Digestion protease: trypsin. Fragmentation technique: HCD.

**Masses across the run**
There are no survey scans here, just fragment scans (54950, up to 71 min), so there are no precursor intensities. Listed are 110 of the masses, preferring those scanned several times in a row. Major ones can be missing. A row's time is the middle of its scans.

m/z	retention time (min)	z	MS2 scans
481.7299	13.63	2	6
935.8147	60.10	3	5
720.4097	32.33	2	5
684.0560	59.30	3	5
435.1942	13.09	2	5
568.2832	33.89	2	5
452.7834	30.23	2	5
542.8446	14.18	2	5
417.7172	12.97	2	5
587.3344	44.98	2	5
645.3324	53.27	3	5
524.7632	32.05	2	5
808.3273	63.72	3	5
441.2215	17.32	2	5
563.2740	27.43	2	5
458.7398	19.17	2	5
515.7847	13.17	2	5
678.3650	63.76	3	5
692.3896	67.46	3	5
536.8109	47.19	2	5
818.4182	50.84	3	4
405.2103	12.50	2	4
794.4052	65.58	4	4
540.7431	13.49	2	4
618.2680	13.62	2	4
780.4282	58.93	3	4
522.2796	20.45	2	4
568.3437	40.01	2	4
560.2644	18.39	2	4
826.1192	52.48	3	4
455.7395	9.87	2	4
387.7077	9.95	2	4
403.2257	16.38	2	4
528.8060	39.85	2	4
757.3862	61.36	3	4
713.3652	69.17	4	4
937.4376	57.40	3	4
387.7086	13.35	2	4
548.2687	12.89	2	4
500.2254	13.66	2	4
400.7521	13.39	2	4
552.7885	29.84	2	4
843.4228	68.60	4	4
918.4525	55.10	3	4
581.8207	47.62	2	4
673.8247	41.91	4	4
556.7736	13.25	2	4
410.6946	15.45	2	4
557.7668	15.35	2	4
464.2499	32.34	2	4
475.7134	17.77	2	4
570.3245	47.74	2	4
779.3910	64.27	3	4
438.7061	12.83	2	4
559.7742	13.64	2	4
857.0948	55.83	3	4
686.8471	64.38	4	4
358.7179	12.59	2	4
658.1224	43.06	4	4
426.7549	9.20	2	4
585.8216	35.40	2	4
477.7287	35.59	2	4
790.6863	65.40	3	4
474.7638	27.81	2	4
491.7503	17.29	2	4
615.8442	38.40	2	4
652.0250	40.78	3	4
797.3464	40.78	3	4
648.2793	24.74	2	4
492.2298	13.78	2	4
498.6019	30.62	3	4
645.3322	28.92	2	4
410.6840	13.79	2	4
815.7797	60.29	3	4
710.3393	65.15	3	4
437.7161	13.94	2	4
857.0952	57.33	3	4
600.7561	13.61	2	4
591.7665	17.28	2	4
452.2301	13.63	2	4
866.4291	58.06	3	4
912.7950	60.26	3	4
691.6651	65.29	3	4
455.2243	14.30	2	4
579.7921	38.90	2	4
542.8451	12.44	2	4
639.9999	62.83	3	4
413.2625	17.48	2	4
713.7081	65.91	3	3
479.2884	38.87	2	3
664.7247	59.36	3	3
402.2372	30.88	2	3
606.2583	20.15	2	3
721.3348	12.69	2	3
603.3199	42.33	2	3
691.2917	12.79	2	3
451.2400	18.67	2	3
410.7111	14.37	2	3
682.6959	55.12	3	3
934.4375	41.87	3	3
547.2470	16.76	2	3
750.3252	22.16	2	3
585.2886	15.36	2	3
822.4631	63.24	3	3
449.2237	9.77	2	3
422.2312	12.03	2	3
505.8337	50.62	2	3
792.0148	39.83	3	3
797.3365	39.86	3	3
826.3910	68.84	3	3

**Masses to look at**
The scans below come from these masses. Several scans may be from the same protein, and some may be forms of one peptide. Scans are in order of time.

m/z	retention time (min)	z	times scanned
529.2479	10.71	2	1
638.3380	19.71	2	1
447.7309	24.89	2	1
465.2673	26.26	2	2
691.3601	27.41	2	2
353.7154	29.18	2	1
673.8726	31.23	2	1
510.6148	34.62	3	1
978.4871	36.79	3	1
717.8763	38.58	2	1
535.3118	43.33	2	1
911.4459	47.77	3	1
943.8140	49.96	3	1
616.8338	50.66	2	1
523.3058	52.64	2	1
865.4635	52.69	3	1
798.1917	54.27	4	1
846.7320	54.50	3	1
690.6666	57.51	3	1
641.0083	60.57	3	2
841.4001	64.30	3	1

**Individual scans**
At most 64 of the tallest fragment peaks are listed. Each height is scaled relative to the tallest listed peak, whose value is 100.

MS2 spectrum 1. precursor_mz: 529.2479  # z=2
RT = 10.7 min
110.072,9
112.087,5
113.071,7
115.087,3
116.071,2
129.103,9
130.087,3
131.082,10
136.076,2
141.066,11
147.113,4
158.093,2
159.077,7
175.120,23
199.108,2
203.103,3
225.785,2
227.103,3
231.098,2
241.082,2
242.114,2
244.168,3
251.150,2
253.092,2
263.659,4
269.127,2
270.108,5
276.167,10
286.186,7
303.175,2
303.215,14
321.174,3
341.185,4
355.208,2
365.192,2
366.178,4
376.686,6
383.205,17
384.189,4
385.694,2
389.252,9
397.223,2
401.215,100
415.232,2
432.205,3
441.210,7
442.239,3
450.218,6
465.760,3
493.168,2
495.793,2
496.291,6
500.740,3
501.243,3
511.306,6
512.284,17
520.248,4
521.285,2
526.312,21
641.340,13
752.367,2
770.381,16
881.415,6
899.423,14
Top candidate: GTEEDHLTR
Certainty: high
Fragment matches:
H immonium: 110.072
R-NH3 immonium: 112.087
a2: 131.082
b2-H2O: 141.066
y1-NH3: 158.093
b2: 159.077
y1: 175.120
int TE-CO: 203.103
int TE: 231.098
int HL: 251.150
int DH: 253.092
y4 2+: 263.659
b3-H2O: 270.108
y2: 276.167
y5 2+: 321.174
int DHL: 366.178
y6-H2O 2+: 376.686
y6 2+: 385.694
y3: 389.252
y7-H2O 2+: 441.210
y7 2+: 450.218
y8 2+: 500.740
y8 2+ 13C: 501.243
precursor-H2O 2+: 520.248
y4: 526.312
y5: 641.340
y6-H2O: 752.367
y6: 770.381
y7-H2O: 881.415
y7: 899.423

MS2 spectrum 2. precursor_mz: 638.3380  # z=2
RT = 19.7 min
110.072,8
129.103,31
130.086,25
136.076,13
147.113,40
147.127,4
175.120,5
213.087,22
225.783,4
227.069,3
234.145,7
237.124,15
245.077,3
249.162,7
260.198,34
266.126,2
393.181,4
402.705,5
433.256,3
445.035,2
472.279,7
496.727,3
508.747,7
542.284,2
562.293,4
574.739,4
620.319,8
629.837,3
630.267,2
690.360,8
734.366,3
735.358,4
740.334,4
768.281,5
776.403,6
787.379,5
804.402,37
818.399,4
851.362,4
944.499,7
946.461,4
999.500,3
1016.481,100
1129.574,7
Top candidate: YLREQNPDIK
Certainty: high
Fragment matches:
y1-H2O: 129.103
y1-NH3: 130.086
Y immonium: 136.076
y1: 147.113
int PD: 213.087
a2: 249.162
y2: 260.198
b6 2+: 402.705
b3: 433.256
y4: 472.279
b8 2+: 508.747
b5: 690.360
a6: 776.403
b6-NH3: 787.379
b6: 804.402
b8: 1016.481
b9: 1129.574

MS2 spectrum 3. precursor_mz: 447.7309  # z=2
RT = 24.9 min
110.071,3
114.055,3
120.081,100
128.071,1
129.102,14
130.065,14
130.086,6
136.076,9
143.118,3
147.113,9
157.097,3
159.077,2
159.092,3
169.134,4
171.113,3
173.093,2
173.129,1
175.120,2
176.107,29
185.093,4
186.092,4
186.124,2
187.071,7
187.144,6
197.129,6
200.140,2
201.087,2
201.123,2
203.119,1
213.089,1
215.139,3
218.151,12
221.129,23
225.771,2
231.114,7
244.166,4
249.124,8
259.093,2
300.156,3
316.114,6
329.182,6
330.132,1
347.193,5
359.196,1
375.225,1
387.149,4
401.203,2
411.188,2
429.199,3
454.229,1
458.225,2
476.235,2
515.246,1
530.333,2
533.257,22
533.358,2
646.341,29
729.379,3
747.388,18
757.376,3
Top candidate: FTLGEEAK
Certainty: high
Fragment matches:
F immonium: 120.081
y1-H2O: 129.102
y1-NH3: 130.086
int LG-CO: 143.118
y1: 147.113
int GE-CO: 159.077
int LG: 171.113
int EA-CO: 173.093
int GE: 187.071
int TL-CO: 187.144
int TL-H2O: 197.129
y2-H2O: 200.140
int EA: 201.087
y2-NH3: 201.123
int TL: 215.139
y2: 218.151
a2: 221.129
b2-H2O: 231.114
b2: 249.124
int EE: 259.093
int LGE: 300.156
int GEE: 316.114
y3-H2O: 329.182
int EEA: 330.132
y3: 347.193
int GEEA: 387.149
int TLGE: 401.203
int LGEE: 429.199
y4-H2O: 458.225
y4: 476.235
y5-H2O: 515.246
y5: 533.257
y6: 646.341
y7-H2O: 729.379
y7: 747.388

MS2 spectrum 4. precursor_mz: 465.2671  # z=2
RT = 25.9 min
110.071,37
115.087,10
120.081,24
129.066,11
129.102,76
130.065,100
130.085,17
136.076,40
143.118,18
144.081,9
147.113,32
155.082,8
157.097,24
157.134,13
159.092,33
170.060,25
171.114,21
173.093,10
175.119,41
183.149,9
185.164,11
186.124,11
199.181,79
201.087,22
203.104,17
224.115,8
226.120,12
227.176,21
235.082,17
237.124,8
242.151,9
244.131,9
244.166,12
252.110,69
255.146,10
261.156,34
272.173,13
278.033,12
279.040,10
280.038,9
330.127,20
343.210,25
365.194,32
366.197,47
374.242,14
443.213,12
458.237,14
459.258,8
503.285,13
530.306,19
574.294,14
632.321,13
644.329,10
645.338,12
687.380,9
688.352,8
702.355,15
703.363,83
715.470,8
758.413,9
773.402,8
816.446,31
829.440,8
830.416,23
Top candidate: ILAEELNK
Certainty: fairly high
Fragment matches:
y1-H2O: 129.102
y1-NH3: 130.085
y1: 147.113
a2: 199.181
b2: 227.176
y2-NH3: 244.131
y2: 261.156
y3: 374.242
int LAEE: 443.213
y4: 503.285
y5: 632.321
y6: 703.363
y7: 816.446

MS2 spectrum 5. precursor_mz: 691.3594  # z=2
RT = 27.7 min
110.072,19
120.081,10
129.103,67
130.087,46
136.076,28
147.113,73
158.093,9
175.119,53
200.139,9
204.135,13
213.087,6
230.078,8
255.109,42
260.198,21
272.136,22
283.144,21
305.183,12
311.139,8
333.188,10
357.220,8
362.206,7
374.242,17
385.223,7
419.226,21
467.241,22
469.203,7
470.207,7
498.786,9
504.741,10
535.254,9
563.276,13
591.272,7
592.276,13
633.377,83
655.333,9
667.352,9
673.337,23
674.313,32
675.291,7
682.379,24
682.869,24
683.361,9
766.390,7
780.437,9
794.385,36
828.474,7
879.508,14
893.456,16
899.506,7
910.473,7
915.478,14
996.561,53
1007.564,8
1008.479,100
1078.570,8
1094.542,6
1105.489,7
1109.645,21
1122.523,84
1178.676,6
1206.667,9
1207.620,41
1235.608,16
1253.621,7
Top candidate: YFRPTEVDNLK
Certainty: high
Fragment matches:
F immonium: 120.081
y1-H2O: 129.103
y1-NH3: 130.087
Y immonium: 136.076
y1: 147.113
int DN: 230.078
y2: 260.198
a2: 283.144
b2: 311.139
y3: 374.242
b3: 467.241
b8 2+: 504.741
a6: 766.390
b6: 794.385
b7: 893.456
y8: 915.478
b8: 1008.479
b9-NH3: 1105.489
b9: 1122.523
a10: 1207.620
b10: 1235.608
Further peaks fit a co-eluting peptide: DRLPANLVQAQR (2+, m/z 690.89): y1 175.119, b2 272.136, b6 667.352, b7 780.437, y7 828.474, b8 879.508, y8 899.506, y9 996.561, b9 1007.564, y10 1109.645, b11 1206.667

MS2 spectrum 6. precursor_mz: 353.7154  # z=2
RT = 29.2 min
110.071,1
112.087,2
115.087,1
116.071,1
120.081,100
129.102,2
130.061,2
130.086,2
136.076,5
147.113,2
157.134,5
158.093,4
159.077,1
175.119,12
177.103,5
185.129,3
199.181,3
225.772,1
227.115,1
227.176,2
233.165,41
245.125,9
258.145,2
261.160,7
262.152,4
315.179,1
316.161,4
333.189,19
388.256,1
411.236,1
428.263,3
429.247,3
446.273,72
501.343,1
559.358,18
Top candidate: FLGKGGK
Certainty: fairly high
Fragment matches:
F immonium: 120.081
y1-H2O: 129.102
y1-NH3: 130.086
y1: 147.113
a2: 233.165
b2: 261.160
b4-H2O: 428.263
b4-NH3: 429.247
b4: 446.273
y6: 559.358

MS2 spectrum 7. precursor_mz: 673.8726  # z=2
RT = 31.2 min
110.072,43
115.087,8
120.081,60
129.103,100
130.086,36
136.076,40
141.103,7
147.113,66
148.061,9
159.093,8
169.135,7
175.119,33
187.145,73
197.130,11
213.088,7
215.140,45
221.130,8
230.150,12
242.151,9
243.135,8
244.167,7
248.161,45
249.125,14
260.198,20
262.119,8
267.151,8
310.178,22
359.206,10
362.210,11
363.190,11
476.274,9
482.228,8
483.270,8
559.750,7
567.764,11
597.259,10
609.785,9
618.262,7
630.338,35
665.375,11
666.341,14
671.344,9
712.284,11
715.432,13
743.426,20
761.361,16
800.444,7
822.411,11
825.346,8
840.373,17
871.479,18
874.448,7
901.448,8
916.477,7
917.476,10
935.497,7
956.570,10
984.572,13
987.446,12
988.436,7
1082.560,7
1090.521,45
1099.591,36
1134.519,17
Top candidate: RSAPAFIQLDTK
Certainty: high
Fragment matches:
F immonium: 120.081
y1-H2O: 129.103
y1-NH3: 130.086
y1: 147.113
y2-H2O: 230.150
y2: 248.161
y6 2+: 359.206
y3: 363.190
y4: 476.274
b5: 483.270
b6: 630.338
precursor-NH3 2+: 665.375
a7: 715.432
b7: 743.426
b8: 871.479
a9: 956.570
b9: 984.572
b10-NH3: 1082.560
b10: 1099.591

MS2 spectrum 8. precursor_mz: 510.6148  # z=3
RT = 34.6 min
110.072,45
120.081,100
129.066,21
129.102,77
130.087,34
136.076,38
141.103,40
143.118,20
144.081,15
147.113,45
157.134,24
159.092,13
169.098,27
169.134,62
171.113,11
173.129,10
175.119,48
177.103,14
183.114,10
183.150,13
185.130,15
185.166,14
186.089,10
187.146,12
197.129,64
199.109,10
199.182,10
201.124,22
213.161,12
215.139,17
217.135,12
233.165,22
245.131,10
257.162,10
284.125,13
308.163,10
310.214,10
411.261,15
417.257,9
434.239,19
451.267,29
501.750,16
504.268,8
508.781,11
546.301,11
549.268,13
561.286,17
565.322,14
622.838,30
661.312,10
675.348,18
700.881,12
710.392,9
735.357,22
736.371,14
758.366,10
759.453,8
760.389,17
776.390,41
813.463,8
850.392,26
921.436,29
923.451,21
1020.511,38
Top candidate: VPVLTPFTEENRK
Certainty: high
Fragment matches:
F immonium: 120.081
y1-H2O: 129.102
y1-NH3: 130.087
y1: 147.113
a2: 169.134
b2: 197.129
int PVL: 310.214
int PVLT: 411.261
y3: 417.257
y8-H2O 2+: 501.750
y4: 546.301
y9 2+: 561.286
y5: 675.348
y6: 776.390
y7: 923.451
y8: 1020.511

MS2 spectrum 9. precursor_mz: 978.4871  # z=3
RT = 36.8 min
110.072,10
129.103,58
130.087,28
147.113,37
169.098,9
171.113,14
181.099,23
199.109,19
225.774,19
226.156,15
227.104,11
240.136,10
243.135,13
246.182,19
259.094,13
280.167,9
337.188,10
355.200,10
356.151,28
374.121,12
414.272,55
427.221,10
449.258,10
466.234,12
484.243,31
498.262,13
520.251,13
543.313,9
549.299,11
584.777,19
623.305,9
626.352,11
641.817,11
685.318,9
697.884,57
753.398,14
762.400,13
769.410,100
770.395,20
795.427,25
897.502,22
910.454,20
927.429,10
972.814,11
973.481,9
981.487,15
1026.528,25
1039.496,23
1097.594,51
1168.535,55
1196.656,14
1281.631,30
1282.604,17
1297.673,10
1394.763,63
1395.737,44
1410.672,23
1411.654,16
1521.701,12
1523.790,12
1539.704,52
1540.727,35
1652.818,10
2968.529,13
Top candidate: KPEEPTIDEELEEPTVAEKPEEPAVK
Certainty: high
Fragment matches:
y1-H2O: 129.103
y1-NH3: 130.087
y1: 147.113
b3-H2O 2+: 169.098
int VA: 171.113
int PT-H2O: 181.099
int PT: 199.109
b2: 226.156
int PE: 227.104
int EL: 243.135
y2: 246.182
int EE: 259.094
b3-H2O: 337.188
b3: 355.200
int DEE: 374.121
y4: 414.272
int PTID: 427.221
y8 2+: 449.258
b4-H2O: 466.234
b4: 484.243
b9 2+: 520.251
y5: 543.313
y10 2+: 549.299
b10 2+: 584.777
int PEEPAV: 623.305
int PTVAEK: 626.352
y13 2+: 697.884
y14-H2O 2+: 753.398
y14 2+: 762.400
y7: 769.410
b7: 795.427
y8: 897.502
b8: 910.454
precursor-NH3 3+: 972.814
y9: 1026.528
b9: 1039.496
y10: 1097.594
b10: 1168.535
y11: 1196.656
b11: 1281.631
y13: 1394.763
b12: 1410.672
b13-H2O: 1521.701
y14: 1523.790
b13: 1539.704
y15: 1652.818

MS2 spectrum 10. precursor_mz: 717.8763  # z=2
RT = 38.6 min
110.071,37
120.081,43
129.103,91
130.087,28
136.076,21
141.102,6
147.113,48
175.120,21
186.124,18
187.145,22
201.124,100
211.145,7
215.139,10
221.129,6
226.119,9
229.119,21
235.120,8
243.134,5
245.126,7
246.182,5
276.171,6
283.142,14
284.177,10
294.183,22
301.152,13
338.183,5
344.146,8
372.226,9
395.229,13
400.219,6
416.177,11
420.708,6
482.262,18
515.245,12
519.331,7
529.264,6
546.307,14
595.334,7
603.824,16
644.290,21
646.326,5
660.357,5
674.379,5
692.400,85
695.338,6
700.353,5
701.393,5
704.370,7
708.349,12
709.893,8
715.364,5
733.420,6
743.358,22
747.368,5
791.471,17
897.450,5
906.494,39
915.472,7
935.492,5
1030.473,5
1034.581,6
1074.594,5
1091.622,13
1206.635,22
Top candidate: DIDGKDVPLSTFK
Certainty: high
Fragment matches:
F immonium: 120.081
y1-H2O: 129.103
y1-NH3: 130.087
y1: 147.113
int GK: 186.124
a2: 201.124
int PL: 211.145
b2: 229.119
y2-H2O: 276.171
y2: 294.183
int DGK: 301.152
y6-NH3 2+: 338.183
b3: 344.146
y3: 395.229
int GKDV: 400.219
int DGKD: 416.177
b8 2+: 420.708
y4: 482.262
b5: 529.264
y10 2+: 546.307
y11 2+: 603.824
b6: 644.290
y12 2+: 660.357
y6-H2O: 674.379
y6: 692.400
a7: 715.364
b7: 743.358
y7: 791.471
y8: 906.494
b9-H2O: 935.492
y9: 1034.581
y10-NH3: 1074.594
y10: 1091.622
y11: 1206.635

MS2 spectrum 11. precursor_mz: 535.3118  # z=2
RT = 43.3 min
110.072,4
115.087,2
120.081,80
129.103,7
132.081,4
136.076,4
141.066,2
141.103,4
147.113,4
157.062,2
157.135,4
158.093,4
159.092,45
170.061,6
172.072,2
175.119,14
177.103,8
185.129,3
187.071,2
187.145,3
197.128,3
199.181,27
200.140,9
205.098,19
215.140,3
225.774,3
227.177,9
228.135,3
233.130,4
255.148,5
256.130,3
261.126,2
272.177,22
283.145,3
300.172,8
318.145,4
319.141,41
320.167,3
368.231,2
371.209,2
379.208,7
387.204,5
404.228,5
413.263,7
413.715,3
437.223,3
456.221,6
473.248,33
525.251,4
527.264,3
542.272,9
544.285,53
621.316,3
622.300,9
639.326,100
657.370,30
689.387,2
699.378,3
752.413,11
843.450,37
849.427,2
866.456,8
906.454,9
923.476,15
Top candidate: LIWIAPSGGR
Certainty: low
Also possible: IIWIAPSGGR [low]
The I/L forms fit the peaks equally well.
Fragment matches (first sequence):
y1-NH3: 158.093
W immonium: 159.092
y1: 175.119
a2: 199.181
b2: 227.177
int APS: 256.130
int WIA: 371.209
y8-NH3 2+: 413.715
y5-NH3: 456.221
y5: 473.248
y6-NH3: 527.264
y6: 544.285
y7: 657.370
y8: 843.450
Further peaks fit a co-eluting peptide: FGNLPYGFR (2+, m/z 535.77): b2 205.098, b3 319.141, y3 379.208, y4 542.272, y5 639.326, y6 752.413, y7 866.456, y8 923.476

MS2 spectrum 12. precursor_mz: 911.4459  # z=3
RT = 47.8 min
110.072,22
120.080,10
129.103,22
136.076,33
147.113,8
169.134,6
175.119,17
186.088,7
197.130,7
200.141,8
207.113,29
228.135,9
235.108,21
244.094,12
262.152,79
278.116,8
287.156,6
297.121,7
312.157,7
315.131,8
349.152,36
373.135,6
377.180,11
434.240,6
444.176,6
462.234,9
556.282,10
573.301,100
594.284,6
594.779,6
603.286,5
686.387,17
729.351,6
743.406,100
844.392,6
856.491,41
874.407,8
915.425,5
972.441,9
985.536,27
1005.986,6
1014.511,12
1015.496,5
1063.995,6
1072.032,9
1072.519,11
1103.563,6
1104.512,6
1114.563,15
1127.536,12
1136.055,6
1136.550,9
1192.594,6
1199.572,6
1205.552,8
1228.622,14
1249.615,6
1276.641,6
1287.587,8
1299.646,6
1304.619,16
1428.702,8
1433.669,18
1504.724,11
Top candidate: AYNLQDAGRDTVEANEELGLPVDSR
Certainty: high
Fragment matches:
Y immonium: 136.076
int PV-CO: 169.134
y1: 175.119
int AN: 186.088
int PV: 197.130
int NL-CO: 200.141
a2: 207.113
int NL: 228.135
b2: 235.108
int QD: 244.094
y2: 262.152
int YN: 278.116
y5 2+: 287.156
int PVD: 312.157
int QDA: 315.131
b3: 349.152
int NEE: 373.135
y3: 377.180
a4: 434.240
int EANE: 444.176
b4: 462.234
y5-NH3: 556.282
y5: 573.301
b11-H2O 2+: 594.284
b11 2+: 603.286
y6: 686.387
y7: 743.406
y8: 856.491
b16 2+: 874.407
y9: 985.536
y19-NH3 2+: 1005.986
y19 2+: 1014.511
y20 2+: 1072.032
b10: 1104.512
y21-NH3 2+: 1127.536
y21 2+: 1136.055
y21 2+ 13C: 1136.550
y22 2+: 1192.594
b11: 1205.552
y11: 1228.622
y23 2+: 1249.615
a12: 1276.641
b12-NH3: 1287.587
y12: 1299.646
b12: 1304.619
y13: 1428.702
b13: 1433.669
b14: 1504.724

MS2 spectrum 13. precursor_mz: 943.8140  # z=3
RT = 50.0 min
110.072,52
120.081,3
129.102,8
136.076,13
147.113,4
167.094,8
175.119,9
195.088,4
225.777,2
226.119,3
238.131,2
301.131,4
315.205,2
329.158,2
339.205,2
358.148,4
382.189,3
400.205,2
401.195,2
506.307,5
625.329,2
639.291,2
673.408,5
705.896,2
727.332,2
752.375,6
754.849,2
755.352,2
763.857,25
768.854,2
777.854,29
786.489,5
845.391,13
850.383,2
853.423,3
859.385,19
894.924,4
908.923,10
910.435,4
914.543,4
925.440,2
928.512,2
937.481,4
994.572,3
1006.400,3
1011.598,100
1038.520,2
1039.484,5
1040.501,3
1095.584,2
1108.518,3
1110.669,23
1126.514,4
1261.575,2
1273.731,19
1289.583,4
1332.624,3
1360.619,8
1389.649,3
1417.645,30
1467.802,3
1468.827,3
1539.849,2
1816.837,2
Top candidate: GRDFYITGESYAGHYVPQLSQAIVR at M+2
Certainty: high
Fragment matches:
H immonium: 110.072
F immonium: 120.081
Y immonium: 136.076
int GH-CO: 167.094
y1: 175.119
int GH: 195.088
int PQ: 226.119
int HY: 301.131
b3: 329.158
int PQL: 339.205
y9 2+: 506.307
int PQLSQA: 625.329
b5: 639.291
y6: 673.408
y12 2+: 705.896
b6: 752.375
b14-H2O 2+: 768.854
b14 2+: 777.854
y7: 786.489
b15-H2O 2+: 850.383
b7: 853.423
b15 2+: 859.385
b16 2+: 908.923
b8: 910.435
y8: 914.543
precursor-NH3 3+: 937.481
y9-NH3: 994.572
y9: 1011.598
b9: 1039.484
b10-H2O: 1108.518
y10: 1110.669
b10: 1126.514
y11: 1273.731
b11: 1289.583
a12: 1332.624
b12: 1360.619
a13: 1389.649
b13: 1417.645
y13: 1467.802
b16: 1816.837

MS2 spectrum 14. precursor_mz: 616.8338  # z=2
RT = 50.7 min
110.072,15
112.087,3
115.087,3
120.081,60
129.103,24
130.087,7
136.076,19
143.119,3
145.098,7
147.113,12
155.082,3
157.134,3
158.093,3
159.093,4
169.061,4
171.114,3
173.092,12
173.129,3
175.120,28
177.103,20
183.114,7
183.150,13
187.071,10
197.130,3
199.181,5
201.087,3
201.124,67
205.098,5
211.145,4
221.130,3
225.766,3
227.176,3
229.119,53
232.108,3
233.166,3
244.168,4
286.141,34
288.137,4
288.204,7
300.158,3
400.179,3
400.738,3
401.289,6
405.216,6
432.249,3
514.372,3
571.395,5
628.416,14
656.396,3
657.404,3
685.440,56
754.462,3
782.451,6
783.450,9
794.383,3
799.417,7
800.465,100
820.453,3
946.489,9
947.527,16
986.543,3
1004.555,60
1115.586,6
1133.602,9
Top candidate: VEGFN(+0.98)GGGLLIR
Certainty: high
Fragment matches:
R-NH3 immonium: 112.087
F immonium: 120.081
int GL-CO: 143.119
y1-NH3: 158.093
int EG-H2O: 169.061
int GL: 171.114
y1: 175.120
int GF-CO: 177.103
int EG: 187.071
int LL-CO: 199.181
a2: 201.124
int GF: 205.098
int LL: 227.176
b2: 229.119
b3: 286.141
y2: 288.204
y8 2+: 400.738
y3: 401.289
y4: 514.372
y5: 571.395
y6: 628.416
y7: 685.440
y8: 800.465
y9: 947.527
y10: 1004.555
y11-H2O: 1115.586
y11: 1133.602

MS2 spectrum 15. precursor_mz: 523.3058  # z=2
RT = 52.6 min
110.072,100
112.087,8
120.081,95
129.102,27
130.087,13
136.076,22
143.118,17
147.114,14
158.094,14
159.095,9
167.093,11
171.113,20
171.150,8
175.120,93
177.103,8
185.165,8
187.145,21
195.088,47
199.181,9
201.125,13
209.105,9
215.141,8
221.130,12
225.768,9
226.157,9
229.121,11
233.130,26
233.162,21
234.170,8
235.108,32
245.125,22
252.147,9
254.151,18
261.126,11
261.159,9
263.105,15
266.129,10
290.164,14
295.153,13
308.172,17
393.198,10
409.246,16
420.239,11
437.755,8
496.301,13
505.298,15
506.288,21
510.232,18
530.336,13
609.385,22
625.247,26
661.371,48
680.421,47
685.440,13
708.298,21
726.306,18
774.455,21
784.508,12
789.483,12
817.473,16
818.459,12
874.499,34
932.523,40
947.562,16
Top candidate: IGTLMELIR
Certainty: high
Fragment matches:
R-NH3 immonium: 112.087
a2: 143.118
y1-NH3: 158.094
b2: 171.113
y1: 175.120
b3-H2O: 254.151
y4: 530.336
y5: 661.371
y6: 774.455
y8: 932.523
Further peaks fit a co-eluting peptide: HGLSDDTIDFIGHALALHR (4+, m/z 522.77): b2 195.088, b3 308.172, y4 496.301, b5 510.232, y5 609.385, y6 680.421, b7 726.306, y8 874.499

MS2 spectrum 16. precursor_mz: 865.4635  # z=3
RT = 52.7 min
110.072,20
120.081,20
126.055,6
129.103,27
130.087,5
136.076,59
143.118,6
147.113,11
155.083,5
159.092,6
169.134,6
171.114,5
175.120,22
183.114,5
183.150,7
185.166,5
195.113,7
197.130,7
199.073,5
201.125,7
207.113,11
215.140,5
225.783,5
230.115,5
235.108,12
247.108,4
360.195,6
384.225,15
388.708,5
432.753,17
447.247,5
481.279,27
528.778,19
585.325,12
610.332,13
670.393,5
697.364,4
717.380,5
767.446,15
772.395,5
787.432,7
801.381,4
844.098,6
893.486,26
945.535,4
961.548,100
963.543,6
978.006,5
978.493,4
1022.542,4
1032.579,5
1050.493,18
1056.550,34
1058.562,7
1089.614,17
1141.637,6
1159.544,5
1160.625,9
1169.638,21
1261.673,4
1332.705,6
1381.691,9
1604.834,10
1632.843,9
Top candidate: RQPLDSPVYIYTAGAPPPPAVLDR at M+1
Certainty: high
Fragment matches:
Y immonium: 136.076
int AV-CO: 143.118
int PV-CO: 169.134
int AV: 171.114
y1: 175.120
int PP: 195.113
int PV: 197.130
int TAG: 230.115
int PVY: 360.195
y7 2+: 384.225
b7-H2O 2+: 388.708
y8 2+: 432.753
b8 2+: 447.247
y9 2+: 481.279
b9 2+: 528.778
b10 2+: 585.325
b5: 610.332
y6: 670.393
b6: 697.364
b12 2+: 717.380
y7: 767.446
b14-H2O 2+: 772.395
b8: 893.486
y9: 961.548
y10: 1032.579
b9: 1056.550
y11: 1089.614
a10: 1141.637
b10: 1169.638
b11: 1332.705
b15: 1632.843

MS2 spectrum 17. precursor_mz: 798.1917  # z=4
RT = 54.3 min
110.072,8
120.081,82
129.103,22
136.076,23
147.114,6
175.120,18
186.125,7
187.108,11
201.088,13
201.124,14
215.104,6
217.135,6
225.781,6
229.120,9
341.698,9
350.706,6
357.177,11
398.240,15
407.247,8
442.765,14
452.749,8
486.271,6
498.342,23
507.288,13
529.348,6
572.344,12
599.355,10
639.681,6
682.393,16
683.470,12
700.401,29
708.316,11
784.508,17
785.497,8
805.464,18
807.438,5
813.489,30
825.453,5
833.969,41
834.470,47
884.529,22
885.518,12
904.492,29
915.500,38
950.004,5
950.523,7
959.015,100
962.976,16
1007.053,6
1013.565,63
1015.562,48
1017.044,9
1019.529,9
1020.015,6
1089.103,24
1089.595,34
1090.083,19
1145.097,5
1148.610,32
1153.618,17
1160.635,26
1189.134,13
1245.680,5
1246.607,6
Top candidate: RVTELTLAEFLSYGPQREESVTGKPLLR
Certainty: fairly high
Fragment matches:
b2-NH3 2+: 120.081
Y immonium: 136.076
y1: 175.120
int GK: 186.125
int SV: 187.108
int AE: 201.088
int VT: 201.124
b6-H2O 2+: 341.698
b6 2+: 350.706
b7-H2O 2+: 398.240
b7 2+: 407.247
b8 2+: 442.765
b4: 486.271
y4: 498.342
b9 2+: 507.288
b5: 599.355
y17 3+: 639.681
b6-H2O: 682.393
b6: 700.401
y7: 784.508
a7: 785.497
y14 2+: 805.464
b7: 813.489
y15-NH3 2+: 825.453
y15 2+: 833.969
y15 2+ 13C: 834.470
b8: 884.529
y16 2+: 915.500
y17-H2O 2+: 950.004
y17 2+: 959.015
y18-NH3 2+: 1007.053
b9: 1013.565
y18 2+: 1015.562
y19 2+: 1089.103
b20-H2O 2+: 1145.097
y20 2+: 1153.618
b10: 1160.635
y21 2+: 1189.134
y22 2+: 1245.680

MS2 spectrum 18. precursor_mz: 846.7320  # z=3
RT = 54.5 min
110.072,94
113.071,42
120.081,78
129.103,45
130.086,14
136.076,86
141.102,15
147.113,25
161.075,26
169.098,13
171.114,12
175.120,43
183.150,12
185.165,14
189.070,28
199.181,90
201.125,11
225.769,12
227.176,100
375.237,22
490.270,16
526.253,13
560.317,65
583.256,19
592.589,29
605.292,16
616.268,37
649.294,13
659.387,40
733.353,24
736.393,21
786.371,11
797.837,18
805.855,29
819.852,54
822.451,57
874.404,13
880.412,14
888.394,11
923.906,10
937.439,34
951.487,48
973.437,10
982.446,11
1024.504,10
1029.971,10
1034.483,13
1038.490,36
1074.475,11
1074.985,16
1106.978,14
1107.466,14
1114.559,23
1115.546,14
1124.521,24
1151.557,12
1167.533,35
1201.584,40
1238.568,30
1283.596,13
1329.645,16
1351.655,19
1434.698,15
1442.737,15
Top candidate: ILVFDEADHM(+15.99)LAETGFQDDSIR
Certainty: high
Fragment matches:
H immonium: 110.072
F immonium: 120.081
y1: 175.120
a2: 199.181
b2: 227.176
y3: 375.237
y4: 490.270
y5: 605.292
y6: 733.353
y7: 880.412
y8: 937.439
y9: 1038.490
y19-CH4SO 2+: 1074.985
y19 2+: 1106.978
y10: 1167.533
y11: 1238.568
y12: 1351.655
y13-CH4SO: 1434.698

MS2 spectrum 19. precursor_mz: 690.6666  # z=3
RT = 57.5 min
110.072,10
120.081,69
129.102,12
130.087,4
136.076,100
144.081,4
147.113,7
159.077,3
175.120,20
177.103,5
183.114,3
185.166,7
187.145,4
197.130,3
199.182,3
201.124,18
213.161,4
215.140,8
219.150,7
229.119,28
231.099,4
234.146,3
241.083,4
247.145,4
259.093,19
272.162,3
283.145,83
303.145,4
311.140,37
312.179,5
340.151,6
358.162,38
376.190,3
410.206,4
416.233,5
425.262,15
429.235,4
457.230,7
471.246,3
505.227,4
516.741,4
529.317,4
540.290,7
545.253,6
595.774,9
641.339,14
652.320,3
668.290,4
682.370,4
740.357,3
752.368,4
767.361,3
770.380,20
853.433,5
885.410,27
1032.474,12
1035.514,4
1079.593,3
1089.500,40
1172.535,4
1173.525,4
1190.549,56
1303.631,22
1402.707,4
Top candidate: YFVEEVITGFDETDLHR
Certainty: high
Fragment matches:
H immonium: 110.072
F immonium: 120.081
Y immonium: 136.076
int TG: 159.077
y1: 175.120
int VI-CO: 185.166
int IT-CO: 187.145
int IT-H2O: 197.130
int VE-CO: 201.124
int VI: 213.161
int IT: 215.140
int FV-CO: 219.150
int VE: 229.119
int ET: 231.099
int EE-H2O: 241.083
int FV: 247.145
int EE: 259.093
int ITG: 272.162
a2: 283.145
b2: 311.140
y2: 312.179
int VEE-H2O: 340.151
int VEE: 358.162
int FVE: 376.190
b3: 410.206
y3: 425.262
int VEEV: 457.230
int EEVI: 471.246
int FVEE: 505.227
y8 2+: 516.741
y4: 540.290
y9 2+: 545.253
y10 2+: 595.774
y5: 641.339
y11 2+: 652.320
b5: 668.290
y6-H2O: 752.368
b6: 767.361
y6: 770.380
y7: 885.410
y8: 1032.474
y9: 1089.500
y10-H2O: 1172.535
y10-NH3: 1173.525
y10: 1190.549
y11: 1303.631
y12: 1402.707

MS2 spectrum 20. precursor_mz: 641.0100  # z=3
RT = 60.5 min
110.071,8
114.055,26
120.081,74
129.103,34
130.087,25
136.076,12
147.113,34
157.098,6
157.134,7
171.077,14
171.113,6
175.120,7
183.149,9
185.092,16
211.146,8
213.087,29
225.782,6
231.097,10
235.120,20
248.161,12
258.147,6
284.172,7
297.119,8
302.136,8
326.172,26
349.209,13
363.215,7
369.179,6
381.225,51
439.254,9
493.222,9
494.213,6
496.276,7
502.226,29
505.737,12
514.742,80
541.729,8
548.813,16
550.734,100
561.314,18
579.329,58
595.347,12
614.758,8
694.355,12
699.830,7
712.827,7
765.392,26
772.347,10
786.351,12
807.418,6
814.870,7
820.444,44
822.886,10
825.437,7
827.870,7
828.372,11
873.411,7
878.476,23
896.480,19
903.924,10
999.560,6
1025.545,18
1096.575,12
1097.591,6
Top candidate: DPILGVTEAFLADPTPHK
Certainty: high
Fragment matches:
H immonium: 110.071
F immonium: 120.081
y1-H2O: 129.103
y1-NH3: 130.087
y1: 147.113
int GV: 157.098
int LG: 171.113
int PI-CO: 183.149
a2: 185.092
int PI: 211.146
b2: 213.087
int TE: 231.097
int PH: 235.120
int GVT: 258.147
y2: 284.172
int TEA: 302.136
b3: 326.172
y3-H2O: 363.215
y3: 381.225
b4: 439.254
b5: 496.276
y5-H2O: 561.314
y5: 579.329
b6: 595.347
y6: 694.355
y7: 765.392
b8: 825.437
y8: 878.476
b9: 896.480
y9: 1025.545
y10: 1096.575

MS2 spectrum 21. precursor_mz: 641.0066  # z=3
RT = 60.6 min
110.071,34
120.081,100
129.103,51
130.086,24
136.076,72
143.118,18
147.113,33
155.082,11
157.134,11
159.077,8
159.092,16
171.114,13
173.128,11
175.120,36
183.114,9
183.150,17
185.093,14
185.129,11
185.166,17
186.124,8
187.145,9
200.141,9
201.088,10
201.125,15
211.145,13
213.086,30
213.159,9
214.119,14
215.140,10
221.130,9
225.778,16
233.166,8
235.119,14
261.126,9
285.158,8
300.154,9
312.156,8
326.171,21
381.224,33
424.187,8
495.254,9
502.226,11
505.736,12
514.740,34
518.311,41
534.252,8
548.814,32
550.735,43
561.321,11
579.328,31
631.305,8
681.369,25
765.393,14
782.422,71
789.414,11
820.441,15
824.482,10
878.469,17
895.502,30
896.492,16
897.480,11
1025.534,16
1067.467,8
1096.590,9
Same precursor as scan 20 and at about the same time. The peaks in common include that scan's b3, y1, y3, y5, y7, y8, y9 and y10.
Top candidate: DPILGVTEAFLADPTPHK
Certainty: high
Fragment matches:
H immonium: 110.071
F immonium: 120.081
y1-H2O: 129.103
y1-NH3: 130.086
y1: 147.113
a2: 185.093
b2: 213.086
int LAD: 300.154
b3: 326.171
y3: 381.224
y5-H2O: 561.321
y5: 579.328
y7: 765.393
y15-H2O 2+: 789.414
y8: 878.469
y9: 1025.534
y10: 1096.590

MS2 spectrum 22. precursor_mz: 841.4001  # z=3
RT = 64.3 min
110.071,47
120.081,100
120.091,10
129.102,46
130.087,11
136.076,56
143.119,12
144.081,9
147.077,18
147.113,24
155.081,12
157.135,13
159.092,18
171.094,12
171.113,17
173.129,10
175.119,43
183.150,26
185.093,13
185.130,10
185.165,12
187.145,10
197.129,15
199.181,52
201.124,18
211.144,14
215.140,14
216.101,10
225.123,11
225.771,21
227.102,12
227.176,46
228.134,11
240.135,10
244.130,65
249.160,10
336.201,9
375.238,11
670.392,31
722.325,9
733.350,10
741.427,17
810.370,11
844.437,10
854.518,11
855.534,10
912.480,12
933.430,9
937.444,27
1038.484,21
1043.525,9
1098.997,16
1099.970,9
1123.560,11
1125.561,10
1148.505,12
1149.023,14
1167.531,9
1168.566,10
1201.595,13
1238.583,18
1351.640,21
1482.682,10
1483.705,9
Relative to scan 18, the neutral mass is about 16.00 Da lighter. Recurring here: that scan's y1, y3, y6, y8, y9, y10, y11 and y12. Shifted by that mass, divided by the ion's charge: scan 18's y19 2+ to 1098.997.
Top candidate: ILVFDEADHMLAETGFQDDSIR
Certainty: high
Fragment matches:
H immonium: 110.071
F immonium: 120.081
y1: 175.119
a2: 199.181
b2: 227.176
y3: 375.238
y6: 733.350
y14 2+: 810.370
y8: 937.444
y9: 1038.484
y19 2+: 1098.997
y20 2+: 1148.505
y10: 1167.531
y11: 1238.583
y12: 1351.640
y13: 1482.682

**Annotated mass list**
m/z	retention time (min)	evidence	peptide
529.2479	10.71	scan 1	GTEEDHLTR
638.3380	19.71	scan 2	YLREQNPDIK
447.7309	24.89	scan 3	FTLGEEAK
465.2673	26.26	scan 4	ILAEELNK
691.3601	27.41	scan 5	YFRPTEVDNLK
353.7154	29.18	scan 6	FLGKGGK
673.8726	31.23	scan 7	RSAPAFIQLDTK
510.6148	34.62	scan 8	VPVLTPFTEENRK
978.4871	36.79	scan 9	KPEEPTIDEELEEPTVAEKPEEPAVK
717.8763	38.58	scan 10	DIDGKDVPLSTFK
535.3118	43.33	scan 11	LIWIAPSGGR (I or L uncertain)
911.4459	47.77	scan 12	AYNLQDAGRDTVEANEELGLPVDSR
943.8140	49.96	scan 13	GRDFYITGESYAGHYVPQLSQAIVR at M+2
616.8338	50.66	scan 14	VEGFN(+0.98)GGGLLIR
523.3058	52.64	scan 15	IGTLMELIR
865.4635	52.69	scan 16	RQPLDSPVYIYTAGAPPPPAVLDR at M+1
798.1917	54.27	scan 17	RVTELTLAEFLSYGPQREESVTGKPLLR
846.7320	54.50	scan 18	ILVFDEADHM(+15.99)LAETGFQDDSIR
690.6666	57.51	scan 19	YFVEEVITGFDETDLHR
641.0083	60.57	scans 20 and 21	DPILGVTEAFLADPTPHK
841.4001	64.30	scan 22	ILVFDEADHMLAETGFQDDSIR